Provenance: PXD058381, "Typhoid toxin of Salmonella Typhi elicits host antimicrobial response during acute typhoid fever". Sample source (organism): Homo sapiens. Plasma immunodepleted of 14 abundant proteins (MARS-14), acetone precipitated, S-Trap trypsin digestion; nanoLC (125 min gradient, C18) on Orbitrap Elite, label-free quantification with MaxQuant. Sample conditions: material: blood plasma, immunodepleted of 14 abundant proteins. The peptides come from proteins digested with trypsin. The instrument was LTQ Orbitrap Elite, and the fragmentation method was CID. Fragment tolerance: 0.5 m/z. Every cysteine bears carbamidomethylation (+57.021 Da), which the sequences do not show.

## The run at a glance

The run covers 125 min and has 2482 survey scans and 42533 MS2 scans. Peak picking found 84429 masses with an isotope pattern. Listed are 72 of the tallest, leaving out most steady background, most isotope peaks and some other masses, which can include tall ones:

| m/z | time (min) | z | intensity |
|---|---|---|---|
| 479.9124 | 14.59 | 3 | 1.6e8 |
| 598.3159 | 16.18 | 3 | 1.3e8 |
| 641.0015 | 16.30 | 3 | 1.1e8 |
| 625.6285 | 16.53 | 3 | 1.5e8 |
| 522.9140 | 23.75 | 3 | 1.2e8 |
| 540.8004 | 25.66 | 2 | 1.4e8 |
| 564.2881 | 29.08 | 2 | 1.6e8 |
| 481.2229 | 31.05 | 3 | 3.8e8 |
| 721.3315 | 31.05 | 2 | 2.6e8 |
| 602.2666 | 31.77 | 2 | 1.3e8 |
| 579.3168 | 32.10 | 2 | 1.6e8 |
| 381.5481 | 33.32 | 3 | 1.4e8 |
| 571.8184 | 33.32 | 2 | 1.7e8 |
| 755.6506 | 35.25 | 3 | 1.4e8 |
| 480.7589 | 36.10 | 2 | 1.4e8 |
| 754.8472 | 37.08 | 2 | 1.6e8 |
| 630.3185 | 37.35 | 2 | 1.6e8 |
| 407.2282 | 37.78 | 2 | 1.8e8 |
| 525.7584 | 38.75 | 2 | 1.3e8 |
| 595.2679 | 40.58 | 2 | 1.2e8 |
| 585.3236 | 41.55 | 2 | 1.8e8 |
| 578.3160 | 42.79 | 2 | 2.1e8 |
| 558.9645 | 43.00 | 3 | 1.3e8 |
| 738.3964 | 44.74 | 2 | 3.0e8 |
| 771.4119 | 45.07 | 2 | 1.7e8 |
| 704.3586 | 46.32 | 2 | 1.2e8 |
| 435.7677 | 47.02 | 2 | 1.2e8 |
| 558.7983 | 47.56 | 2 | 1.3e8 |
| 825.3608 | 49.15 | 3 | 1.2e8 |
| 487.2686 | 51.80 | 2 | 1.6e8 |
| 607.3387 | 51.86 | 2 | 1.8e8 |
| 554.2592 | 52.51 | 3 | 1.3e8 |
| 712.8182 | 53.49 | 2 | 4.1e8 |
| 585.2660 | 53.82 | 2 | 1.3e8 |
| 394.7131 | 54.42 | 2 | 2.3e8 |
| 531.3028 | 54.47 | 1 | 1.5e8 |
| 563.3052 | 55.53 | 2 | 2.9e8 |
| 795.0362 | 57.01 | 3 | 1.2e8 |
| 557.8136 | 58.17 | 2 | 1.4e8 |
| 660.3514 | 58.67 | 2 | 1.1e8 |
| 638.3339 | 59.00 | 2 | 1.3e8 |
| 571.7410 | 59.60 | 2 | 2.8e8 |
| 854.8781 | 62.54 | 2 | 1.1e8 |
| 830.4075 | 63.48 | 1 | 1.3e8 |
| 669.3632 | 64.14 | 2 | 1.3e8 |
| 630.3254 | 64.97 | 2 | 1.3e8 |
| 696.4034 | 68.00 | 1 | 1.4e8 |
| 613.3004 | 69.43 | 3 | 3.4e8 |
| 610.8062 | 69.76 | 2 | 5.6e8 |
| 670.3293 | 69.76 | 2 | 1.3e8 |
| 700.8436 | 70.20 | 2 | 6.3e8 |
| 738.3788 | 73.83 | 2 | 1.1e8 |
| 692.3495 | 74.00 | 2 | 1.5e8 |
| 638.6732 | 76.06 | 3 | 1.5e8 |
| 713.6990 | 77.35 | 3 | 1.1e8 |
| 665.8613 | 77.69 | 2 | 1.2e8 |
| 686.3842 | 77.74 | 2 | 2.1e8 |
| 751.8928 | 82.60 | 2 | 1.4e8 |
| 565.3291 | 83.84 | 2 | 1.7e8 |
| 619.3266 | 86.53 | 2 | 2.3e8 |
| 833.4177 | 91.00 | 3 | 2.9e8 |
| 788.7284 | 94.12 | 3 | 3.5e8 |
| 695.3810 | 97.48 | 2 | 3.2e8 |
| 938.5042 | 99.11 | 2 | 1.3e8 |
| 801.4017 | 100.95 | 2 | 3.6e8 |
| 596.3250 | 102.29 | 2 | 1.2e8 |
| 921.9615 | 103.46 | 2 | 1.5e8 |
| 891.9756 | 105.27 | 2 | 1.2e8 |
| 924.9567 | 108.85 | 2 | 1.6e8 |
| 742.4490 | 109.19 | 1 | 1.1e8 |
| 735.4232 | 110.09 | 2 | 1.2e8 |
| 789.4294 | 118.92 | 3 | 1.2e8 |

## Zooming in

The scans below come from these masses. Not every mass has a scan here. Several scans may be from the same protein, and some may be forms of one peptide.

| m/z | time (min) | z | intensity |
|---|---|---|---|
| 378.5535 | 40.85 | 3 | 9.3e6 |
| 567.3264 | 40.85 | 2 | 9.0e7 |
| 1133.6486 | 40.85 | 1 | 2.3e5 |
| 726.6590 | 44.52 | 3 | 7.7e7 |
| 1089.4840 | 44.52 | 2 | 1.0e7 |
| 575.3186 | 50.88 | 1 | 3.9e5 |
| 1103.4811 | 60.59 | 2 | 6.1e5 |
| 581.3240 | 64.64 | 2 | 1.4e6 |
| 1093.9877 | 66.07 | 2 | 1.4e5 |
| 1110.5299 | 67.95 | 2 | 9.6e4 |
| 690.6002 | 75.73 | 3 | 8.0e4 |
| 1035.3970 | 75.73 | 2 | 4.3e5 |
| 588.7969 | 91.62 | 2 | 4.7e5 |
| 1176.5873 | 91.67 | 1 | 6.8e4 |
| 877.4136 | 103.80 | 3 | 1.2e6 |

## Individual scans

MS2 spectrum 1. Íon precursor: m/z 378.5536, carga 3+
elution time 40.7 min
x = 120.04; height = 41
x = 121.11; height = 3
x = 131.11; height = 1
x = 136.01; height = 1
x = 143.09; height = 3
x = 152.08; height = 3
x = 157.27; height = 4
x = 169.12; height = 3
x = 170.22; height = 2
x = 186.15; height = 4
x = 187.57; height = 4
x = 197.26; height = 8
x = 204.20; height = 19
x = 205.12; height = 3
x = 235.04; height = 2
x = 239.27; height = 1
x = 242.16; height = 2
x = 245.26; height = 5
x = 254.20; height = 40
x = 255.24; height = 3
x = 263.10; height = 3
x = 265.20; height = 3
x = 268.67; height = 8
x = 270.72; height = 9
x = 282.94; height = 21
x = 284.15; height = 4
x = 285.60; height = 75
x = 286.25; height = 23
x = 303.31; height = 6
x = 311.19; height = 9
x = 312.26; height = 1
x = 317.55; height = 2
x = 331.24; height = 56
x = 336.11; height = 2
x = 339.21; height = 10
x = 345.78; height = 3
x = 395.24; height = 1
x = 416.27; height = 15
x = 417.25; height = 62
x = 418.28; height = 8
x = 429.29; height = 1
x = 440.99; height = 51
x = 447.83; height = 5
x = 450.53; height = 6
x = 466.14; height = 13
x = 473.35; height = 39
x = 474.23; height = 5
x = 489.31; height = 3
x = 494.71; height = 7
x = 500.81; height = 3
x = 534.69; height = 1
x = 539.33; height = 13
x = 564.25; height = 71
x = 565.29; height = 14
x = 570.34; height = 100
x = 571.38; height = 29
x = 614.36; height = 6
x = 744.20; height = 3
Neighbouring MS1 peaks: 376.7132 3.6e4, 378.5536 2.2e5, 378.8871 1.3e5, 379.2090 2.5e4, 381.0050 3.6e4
Assignments: y2 = 204.20 | y3 = 303.31 | y5 = 473.35 | y6 = 570.34 | y6^2 = 285.60 | y8^2 = 440.99 | y9^2 = 489.31 | b2 = 254.20 | b3 = 417.25 | b4 = 564.25 | b4^2 = 282.94 | b5^2 = 331.24 | b7^2 = 416.27 | b8^2 = 466.14 | y2-H2O = 186.15 | immonium F = 120.04 | b3 M+1 = 418.28 | y5 M+1 = 474.23 | b4 M+1 = 565.29 | y6 M+1 = 571.38
Top hit: RPYFPVAVGK - very high
Protein: Complement factor H (CFH, P08603) (or a close relative)

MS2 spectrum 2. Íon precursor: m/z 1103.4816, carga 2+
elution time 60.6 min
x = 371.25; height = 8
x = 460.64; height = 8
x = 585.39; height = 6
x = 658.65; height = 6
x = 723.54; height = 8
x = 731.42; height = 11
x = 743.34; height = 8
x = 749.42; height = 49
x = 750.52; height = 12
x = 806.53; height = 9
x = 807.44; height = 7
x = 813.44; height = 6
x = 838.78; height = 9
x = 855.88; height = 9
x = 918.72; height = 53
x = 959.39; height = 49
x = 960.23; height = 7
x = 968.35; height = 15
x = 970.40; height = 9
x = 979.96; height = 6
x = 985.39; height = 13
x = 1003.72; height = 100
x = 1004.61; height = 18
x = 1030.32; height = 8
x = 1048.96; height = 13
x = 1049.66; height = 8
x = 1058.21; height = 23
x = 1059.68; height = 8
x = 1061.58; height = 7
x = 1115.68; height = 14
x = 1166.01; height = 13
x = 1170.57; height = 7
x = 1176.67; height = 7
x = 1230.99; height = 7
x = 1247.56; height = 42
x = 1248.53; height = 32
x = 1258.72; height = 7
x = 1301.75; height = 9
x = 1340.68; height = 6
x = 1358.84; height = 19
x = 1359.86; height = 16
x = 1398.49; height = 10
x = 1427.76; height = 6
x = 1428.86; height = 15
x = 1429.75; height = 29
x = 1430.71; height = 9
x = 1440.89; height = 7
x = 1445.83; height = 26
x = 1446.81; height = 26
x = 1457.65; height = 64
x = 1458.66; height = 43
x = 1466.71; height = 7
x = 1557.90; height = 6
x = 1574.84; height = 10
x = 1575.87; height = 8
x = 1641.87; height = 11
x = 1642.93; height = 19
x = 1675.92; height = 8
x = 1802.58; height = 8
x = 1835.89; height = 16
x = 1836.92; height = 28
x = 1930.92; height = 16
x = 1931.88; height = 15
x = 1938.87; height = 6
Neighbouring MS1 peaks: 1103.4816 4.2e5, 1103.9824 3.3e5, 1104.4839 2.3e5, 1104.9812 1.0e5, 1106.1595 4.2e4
Assignments: y6 = 749.42 | y8 = 959.39 | y9 = 1115.68 | y10 = 1301.75 | y11 = 1358.84 | y12 = 1445.83 | y12^2 = 723.54 | y13 = 1574.84 | y14 = 1675.92 | y14^2 = 838.78 | y15 = 1835.89 | y15^2 = 918.72 | y16^2 = 968.35 | y17^2 = 1003.72 | b4 = 371.25 | b11 = 1247.56 | b13 = 1457.65 | b15 = 1641.87 | b17 = 1930.92 | y6-H2O = 731.42 | y11-H2O = 1340.68 | y12-H2O = 1427.76 | y13-NH3 = 1557.90 | b7-H2O = 743.34 | b13-NH3 = 1440.89 | a13 = 1429.75 | y6 M+1 = 750.52 | y8 M+1 = 960.23 | b11 M+1 = 1248.53 | y11 M+1 = 1359.86 | y12 M+1 = 1446.81 | b13 M+1 = 1458.66 | y13 M+1 = 1575.87 | b17 M+1 = 1931.88
Top hit: (+27.99)-GDAVCTESGWRPLPSCEEK - moderate
Protein: Complement factor H (CFH, P08603), if the peptide is right

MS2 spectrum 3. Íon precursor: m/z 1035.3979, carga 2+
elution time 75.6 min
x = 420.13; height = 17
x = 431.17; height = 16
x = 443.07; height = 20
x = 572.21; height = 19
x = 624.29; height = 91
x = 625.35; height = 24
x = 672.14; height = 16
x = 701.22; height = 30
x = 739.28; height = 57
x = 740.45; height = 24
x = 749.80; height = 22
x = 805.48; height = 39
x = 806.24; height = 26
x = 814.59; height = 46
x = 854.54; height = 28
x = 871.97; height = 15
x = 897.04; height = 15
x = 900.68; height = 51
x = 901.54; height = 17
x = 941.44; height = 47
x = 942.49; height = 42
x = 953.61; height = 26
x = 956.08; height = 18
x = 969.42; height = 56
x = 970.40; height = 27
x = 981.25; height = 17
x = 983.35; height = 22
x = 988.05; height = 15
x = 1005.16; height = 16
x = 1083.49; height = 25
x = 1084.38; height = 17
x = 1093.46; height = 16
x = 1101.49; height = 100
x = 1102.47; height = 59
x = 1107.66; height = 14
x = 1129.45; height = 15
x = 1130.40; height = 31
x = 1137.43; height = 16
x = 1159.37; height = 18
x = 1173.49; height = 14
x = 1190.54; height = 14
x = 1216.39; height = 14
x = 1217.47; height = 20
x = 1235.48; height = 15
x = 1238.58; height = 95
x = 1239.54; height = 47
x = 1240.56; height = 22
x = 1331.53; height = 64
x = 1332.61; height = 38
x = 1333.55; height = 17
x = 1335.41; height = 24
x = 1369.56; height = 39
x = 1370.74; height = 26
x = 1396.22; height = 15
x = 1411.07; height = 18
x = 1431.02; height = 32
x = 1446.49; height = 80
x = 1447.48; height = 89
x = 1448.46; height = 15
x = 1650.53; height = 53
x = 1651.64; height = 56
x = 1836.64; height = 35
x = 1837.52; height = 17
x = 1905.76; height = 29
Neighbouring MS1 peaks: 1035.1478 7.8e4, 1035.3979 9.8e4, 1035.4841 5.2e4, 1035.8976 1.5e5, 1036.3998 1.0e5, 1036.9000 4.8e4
Assignments: y3 = 420.13 | y5 = 624.29 | y6 = 739.28 | y7 = 854.54 | y8 = 941.44 | y9 = 1101.49 | y10 = 1238.58 | y11 = 1369.56 | y12^2 = 749.80 | y13^2 = 814.59 | y14^2 = 871.97 | y15^2 = 900.68 | b4 = 443.07 | b5 = 572.21 | b6 = 701.22 | b8 = 969.42 | b9 = 1129.45 | b10 = 1216.39 | b11 = 1331.53 | b12 = 1446.49 | b14 = 1650.53 | b15 = 1836.64 | y9-H2O = 1083.49 | y16-H2O^2 = 956.08 | b16-H2O = 1905.76 | y5 M+1 = 625.35 | y6 M+1 = 740.45 | b8 M+1 = 970.40 | y9-H2O M+1 = 1084.38 | y9 M+1 = 1102.47 | y10 M+1 = 1239.54 | b11 M+1 = 1332.61 | y11 M+1 = 1370.74 | b12 M+1 = 1447.48 | b14 M+1 = 1651.64 | b15 M+1 = 1837.52
Top hit: (+27.99)-IEGDEEMHCSDDGFWSK - high
Protein: Complement factor H (CFH, P08603)

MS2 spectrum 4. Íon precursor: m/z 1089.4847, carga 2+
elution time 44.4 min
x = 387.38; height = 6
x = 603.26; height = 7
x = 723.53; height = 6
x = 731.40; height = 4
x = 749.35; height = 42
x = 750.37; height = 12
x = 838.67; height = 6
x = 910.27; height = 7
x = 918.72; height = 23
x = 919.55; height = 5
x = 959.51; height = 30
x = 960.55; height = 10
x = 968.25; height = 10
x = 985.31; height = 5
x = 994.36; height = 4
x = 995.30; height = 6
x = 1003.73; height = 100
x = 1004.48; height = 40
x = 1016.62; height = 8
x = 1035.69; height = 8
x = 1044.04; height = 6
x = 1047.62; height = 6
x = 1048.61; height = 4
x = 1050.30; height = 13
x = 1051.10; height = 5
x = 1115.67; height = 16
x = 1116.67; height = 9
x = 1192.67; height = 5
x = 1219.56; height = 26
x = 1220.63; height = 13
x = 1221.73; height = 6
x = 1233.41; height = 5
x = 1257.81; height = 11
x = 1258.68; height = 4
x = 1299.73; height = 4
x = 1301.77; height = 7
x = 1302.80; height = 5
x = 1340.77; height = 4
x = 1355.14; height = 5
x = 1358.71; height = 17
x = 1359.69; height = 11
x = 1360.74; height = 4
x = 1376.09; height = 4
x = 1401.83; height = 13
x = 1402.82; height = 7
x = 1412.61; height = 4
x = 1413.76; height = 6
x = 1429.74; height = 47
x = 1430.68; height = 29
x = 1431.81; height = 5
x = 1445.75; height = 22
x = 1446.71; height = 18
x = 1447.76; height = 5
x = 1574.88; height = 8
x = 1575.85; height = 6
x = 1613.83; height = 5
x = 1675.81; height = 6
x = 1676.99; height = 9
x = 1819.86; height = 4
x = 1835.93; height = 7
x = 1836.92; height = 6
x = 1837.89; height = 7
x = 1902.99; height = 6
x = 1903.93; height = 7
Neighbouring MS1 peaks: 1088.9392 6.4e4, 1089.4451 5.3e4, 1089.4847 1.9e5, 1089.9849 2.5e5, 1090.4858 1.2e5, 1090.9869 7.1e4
Assignments: y6 = 749.35 | y8 = 959.51 | y9 = 1115.67 | y10 = 1301.77 | y11 = 1358.71 | y12 = 1445.75 | y12^2 = 723.53 | y13 = 1574.88 | y14 = 1675.81 | y14^2 = 838.67 | y15 = 1835.93 | y15^2 = 918.72 | y16^2 = 968.25 | y17^2 = 1003.73 | b11 = 1219.56 | b13 = 1429.74 | b15 = 1613.83 | b17 = 1902.99 | y3-H2O = 387.38 | y6-H2O = 731.40 | y11-H2O = 1340.77 | b12-NH3 = 1299.73 | b13-NH3 = 1412.61 | y6 M+1 = 750.37 | y8 M+1 = 960.55 | y9 M+1 = 1116.67 | b11 M+1 = 1220.63 | y10 M+1 = 1302.80 | y11 M+1 = 1359.69 | b13 M+1 = 1430.68 | y12 M+1 = 1446.71 | y13 M+1 = 1575.85 | y15 M+1 = 1836.92 | b17 M+1 = 1903.93
Top hit: GDAVCTESGWRPLPSCEEK - very high
Protein: Complement factor H (CFH, P08603)

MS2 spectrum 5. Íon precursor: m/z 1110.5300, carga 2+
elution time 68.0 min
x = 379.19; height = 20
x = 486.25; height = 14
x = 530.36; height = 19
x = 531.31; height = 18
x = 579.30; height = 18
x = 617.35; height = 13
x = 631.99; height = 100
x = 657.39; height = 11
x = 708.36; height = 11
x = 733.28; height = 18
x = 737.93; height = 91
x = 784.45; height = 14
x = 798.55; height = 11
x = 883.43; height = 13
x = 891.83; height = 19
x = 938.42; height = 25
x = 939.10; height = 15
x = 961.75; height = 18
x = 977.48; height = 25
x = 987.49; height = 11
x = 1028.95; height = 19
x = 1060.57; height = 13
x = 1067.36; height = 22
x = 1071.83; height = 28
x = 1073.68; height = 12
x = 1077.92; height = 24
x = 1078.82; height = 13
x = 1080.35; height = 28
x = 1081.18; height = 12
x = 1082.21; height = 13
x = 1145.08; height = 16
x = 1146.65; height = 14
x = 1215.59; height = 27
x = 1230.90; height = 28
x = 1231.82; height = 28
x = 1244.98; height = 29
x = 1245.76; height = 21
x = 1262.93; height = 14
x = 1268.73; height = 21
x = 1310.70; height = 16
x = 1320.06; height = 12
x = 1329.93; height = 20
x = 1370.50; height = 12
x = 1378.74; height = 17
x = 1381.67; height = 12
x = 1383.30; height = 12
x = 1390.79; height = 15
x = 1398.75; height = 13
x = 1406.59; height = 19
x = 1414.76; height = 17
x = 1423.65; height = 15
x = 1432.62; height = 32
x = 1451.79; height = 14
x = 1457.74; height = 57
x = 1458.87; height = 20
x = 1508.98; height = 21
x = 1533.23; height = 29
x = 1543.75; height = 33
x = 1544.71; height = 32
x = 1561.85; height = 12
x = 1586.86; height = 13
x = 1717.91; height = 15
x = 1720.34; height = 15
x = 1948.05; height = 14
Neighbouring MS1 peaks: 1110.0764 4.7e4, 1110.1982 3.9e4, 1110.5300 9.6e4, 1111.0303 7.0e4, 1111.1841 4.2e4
Assignments: y5 = 530.36 | y8 = 977.48 | y10^2 = 631.99 | y12^2 = 737.93 | b5 = 486.25 | b6 = 617.35 | b12 = 1406.59 | b13 = 1543.75 | y12-NH3 = 1457.74 | a11 = 1215.59 | y12-NH3 M+1 = 1458.87 | b13 M+1 = 1544.71
Top hit: (+27.99)-IVSSAMEPDREYHFGQAVR - moderate
Protein: Complement factor H (CFH, P08603), if the peptide is right

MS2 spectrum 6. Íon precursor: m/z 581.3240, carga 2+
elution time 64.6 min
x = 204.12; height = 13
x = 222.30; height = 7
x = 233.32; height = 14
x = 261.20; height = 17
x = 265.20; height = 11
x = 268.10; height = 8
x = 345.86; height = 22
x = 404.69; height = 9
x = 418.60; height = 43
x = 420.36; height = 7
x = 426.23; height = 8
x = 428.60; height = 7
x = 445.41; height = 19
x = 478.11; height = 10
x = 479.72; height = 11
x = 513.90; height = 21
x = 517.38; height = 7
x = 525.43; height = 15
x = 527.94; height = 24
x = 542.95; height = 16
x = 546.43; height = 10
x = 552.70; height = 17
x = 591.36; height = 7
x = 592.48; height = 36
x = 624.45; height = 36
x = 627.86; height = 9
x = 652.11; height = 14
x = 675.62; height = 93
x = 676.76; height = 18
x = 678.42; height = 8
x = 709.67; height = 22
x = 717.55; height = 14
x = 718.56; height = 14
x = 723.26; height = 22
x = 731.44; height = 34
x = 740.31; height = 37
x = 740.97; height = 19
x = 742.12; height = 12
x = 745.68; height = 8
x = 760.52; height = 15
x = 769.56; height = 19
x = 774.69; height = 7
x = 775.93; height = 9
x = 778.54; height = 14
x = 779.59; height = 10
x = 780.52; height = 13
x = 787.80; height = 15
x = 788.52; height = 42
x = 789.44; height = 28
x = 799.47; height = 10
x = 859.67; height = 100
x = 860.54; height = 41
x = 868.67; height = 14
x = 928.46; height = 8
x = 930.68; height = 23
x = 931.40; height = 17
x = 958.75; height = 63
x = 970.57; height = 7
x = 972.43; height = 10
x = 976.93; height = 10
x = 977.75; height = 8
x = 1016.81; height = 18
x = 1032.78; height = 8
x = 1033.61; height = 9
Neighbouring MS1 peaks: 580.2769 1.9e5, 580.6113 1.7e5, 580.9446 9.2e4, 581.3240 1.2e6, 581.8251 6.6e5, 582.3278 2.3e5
Assignments: y7 = 717.55 | b3 = 445.41 | b4 = 592.48 | b6 = 788.52 | b7 = 859.67 | b8 = 958.75 | b2-NH3 = 265.20 | a8 = 930.68 | b6 M+1 = 789.44 | b7 M+1 = 860.54
Top hit: (+27.99)-RPYFPVAVGK - moderate
Protein: Complement factor H (CFH, P08603) (or a close relative), if the peptide is right

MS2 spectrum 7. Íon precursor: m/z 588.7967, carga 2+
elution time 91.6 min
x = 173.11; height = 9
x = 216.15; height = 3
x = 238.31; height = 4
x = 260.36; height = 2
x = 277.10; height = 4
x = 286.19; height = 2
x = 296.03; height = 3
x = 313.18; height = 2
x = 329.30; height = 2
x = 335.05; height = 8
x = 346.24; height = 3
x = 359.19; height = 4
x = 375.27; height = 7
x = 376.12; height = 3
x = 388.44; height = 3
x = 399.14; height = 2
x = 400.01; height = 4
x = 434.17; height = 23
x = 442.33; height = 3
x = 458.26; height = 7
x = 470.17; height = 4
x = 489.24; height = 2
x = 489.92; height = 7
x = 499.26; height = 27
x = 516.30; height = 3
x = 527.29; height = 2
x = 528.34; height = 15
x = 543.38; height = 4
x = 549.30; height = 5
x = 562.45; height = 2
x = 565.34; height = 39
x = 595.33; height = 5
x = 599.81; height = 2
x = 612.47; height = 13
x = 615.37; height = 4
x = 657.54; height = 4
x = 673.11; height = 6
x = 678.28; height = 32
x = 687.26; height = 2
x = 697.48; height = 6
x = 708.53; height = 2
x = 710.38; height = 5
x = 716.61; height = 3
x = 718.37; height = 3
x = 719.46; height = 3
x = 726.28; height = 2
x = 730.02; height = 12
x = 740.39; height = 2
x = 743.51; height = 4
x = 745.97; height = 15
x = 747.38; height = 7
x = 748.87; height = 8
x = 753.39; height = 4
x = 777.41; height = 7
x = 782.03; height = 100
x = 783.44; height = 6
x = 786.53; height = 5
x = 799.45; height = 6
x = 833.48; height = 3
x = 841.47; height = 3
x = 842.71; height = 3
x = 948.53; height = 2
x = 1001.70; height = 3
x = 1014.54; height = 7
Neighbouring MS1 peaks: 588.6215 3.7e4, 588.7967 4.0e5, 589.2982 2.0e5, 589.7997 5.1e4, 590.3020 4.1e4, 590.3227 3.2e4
Assignments: y2 = 335.05 | y3 = 434.17 | y4 = 565.34 | y5 = 678.28 | y6 = 777.41 | b3 = 286.19 | b5 = 499.26 | b6 = 612.47 | b7 = 743.51 | b6-NH3 = 595.33 | b7-NH3 = 726.28
Top hit: (+27.99)-SLGNVIMVCR - high
Protein: Complement factor H (CFH, P08603)

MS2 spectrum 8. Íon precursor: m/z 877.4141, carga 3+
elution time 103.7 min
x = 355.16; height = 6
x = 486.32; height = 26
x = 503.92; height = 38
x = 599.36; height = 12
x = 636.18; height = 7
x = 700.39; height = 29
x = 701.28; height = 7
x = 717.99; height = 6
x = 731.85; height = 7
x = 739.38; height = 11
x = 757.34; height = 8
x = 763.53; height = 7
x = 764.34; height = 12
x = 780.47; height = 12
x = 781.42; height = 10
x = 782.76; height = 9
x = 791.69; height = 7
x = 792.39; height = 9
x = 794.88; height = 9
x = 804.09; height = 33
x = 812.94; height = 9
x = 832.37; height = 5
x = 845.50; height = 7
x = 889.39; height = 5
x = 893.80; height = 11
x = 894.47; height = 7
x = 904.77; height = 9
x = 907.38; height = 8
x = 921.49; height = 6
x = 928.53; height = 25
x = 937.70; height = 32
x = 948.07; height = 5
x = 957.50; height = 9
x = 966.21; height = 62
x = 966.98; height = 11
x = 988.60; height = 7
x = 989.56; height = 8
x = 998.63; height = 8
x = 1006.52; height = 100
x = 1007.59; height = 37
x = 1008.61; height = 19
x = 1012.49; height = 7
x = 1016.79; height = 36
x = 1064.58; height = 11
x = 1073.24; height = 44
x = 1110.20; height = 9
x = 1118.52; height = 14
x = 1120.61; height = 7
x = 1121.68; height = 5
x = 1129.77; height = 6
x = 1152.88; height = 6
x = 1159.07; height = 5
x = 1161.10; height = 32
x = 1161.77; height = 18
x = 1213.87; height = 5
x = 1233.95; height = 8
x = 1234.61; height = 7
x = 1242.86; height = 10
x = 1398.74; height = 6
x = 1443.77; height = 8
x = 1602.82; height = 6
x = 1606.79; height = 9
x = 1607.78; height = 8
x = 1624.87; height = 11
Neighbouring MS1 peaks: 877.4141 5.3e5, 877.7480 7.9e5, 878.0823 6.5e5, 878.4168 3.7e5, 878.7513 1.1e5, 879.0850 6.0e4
Assignments: y7 = 780.47 | y9 = 1006.52 | y9^2 = 503.92 | y11^2 = 636.18 | y12 = 1398.74 | y15^2 = 893.80 | y16^2 = 937.70 | y17^2 = 966.21 | y18^2 = 1016.79 | y19^2 = 1073.24 | y20^2 = 1129.77 | b4 = 486.32 | b5 = 599.36 | b6 = 700.39 | b14 = 1624.87 | b14^2 = 812.94 | b21^2 = 1161.10 | b22^2 = 1242.86 | y7-NH3 = 763.53 | y9-H2O = 988.60 | y9-NH3 = 989.56 | y16-H2O^2 = 928.53 | y20-H2O^2 = 1120.61 | b3-H2O = 355.16 | b7-H2O = 739.38 | b9-H2O = 1012.49 | b13-H2O = 1443.77 | b14-H2O = 1606.79 | b14-H2O^2 = 804.09 | b6 M+1 = 701.28 | y9 M+1 = 1007.59 | b14-H2O M+1 = 1607.78
Top hit: (+27.99)-NTEILTGSWSDQTYPEGTQAIYK - very low
Protein: Complement factor H (CFH, P08603), if the peptide is right

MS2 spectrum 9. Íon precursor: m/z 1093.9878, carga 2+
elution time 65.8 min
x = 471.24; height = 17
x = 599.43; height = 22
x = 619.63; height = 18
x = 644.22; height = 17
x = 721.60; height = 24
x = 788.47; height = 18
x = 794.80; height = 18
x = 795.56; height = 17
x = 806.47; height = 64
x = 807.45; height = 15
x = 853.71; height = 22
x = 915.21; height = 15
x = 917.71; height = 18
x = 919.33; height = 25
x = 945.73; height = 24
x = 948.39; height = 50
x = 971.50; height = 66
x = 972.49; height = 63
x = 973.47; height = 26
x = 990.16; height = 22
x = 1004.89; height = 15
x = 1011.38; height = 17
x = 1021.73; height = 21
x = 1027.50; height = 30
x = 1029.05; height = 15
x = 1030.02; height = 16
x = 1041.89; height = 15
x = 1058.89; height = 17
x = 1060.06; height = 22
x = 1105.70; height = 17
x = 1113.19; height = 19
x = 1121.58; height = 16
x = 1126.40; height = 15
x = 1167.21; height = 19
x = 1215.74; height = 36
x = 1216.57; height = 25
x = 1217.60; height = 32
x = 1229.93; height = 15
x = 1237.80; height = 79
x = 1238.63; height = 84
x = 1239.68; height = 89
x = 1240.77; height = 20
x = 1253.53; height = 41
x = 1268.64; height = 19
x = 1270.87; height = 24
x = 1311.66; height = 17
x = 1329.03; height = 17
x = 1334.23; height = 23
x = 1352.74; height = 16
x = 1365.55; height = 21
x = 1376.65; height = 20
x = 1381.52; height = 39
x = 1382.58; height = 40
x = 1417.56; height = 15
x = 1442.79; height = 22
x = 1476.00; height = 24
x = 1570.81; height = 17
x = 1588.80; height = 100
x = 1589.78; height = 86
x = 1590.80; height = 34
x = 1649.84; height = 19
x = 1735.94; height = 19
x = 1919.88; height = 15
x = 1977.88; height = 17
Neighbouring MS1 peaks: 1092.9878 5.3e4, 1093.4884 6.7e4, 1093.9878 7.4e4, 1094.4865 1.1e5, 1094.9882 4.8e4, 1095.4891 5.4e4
Assignments: y8 = 971.50 | y10 = 1215.74 | y13 = 1588.80 | y14 = 1735.94 | y16^2 = 1030.02 | y11-NH3 = 1311.66 | y13-H2O = 1570.81 | b4 or y10-H2O^2 = 599.43 | y13 M+1 = 1589.78
Top hit: KCYFPYLEN(+0.98)GYNQNYGR - low
Protein: Complement factor H (CFH, P08603) (or a close relative), if the peptide is right

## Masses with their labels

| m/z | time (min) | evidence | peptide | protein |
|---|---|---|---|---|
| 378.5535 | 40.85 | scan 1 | RPYFPVAVGK | CFH (or a close relative) |
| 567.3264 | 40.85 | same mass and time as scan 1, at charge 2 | RPYFPVAVGK | CFH (or a close relative) |
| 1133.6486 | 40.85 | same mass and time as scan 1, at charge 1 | RPYFPVAVGK | CFH (or a close relative) |
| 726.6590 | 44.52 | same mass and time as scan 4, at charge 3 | GDAVCTESGWRPLPSCEEK | CFH |
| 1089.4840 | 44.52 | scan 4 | GDAVCTESGWRPLPSCEEK | CFH |
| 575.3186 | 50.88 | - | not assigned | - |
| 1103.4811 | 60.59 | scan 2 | (+27.99)-GDAVCTESGWRPLPSCEEK (uncertain) | CFH, if the peptide is right |
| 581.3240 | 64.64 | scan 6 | (+27.99)-RPYFPVAVGK (uncertain) | CFH (or a close relative), if the peptide is right |
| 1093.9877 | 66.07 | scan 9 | KCYFPYLEN(+0.98)GYNQNYGR (uncertain) | CFH (or a close relative), if the peptide is right |
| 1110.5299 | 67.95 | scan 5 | (+27.99)-IVSSAMEPDREYHFGQAVR (uncertain) | CFH, if the peptide is right |
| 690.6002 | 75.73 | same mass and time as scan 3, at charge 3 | (+27.99)-IEGDEEMHCSDDGFWSK | CFH |
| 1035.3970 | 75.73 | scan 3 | (+27.99)-IEGDEEMHCSDDGFWSK | CFH |
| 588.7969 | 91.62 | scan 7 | (+27.99)-SLGNVIMVCR | CFH |
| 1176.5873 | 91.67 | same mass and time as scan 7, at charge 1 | (+27.99)-SLGNVIMVCR | CFH |
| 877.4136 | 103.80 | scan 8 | (+27.99)-NTEILTGSWSDQTYPEGTQAIYK (only a guess) | CFH, if the peptide is right |

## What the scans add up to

- Scans 1, 3, 4 and 7: 4 peptides of Complement factor H (CFH, P08603). These scans cover residues 58-67, 184-200, 247-265 and 342-351 of its 1231 residues. 1 of the peptides could also come from a close relative. Scans 2, 5, 6, 8 and 9 may belong here too.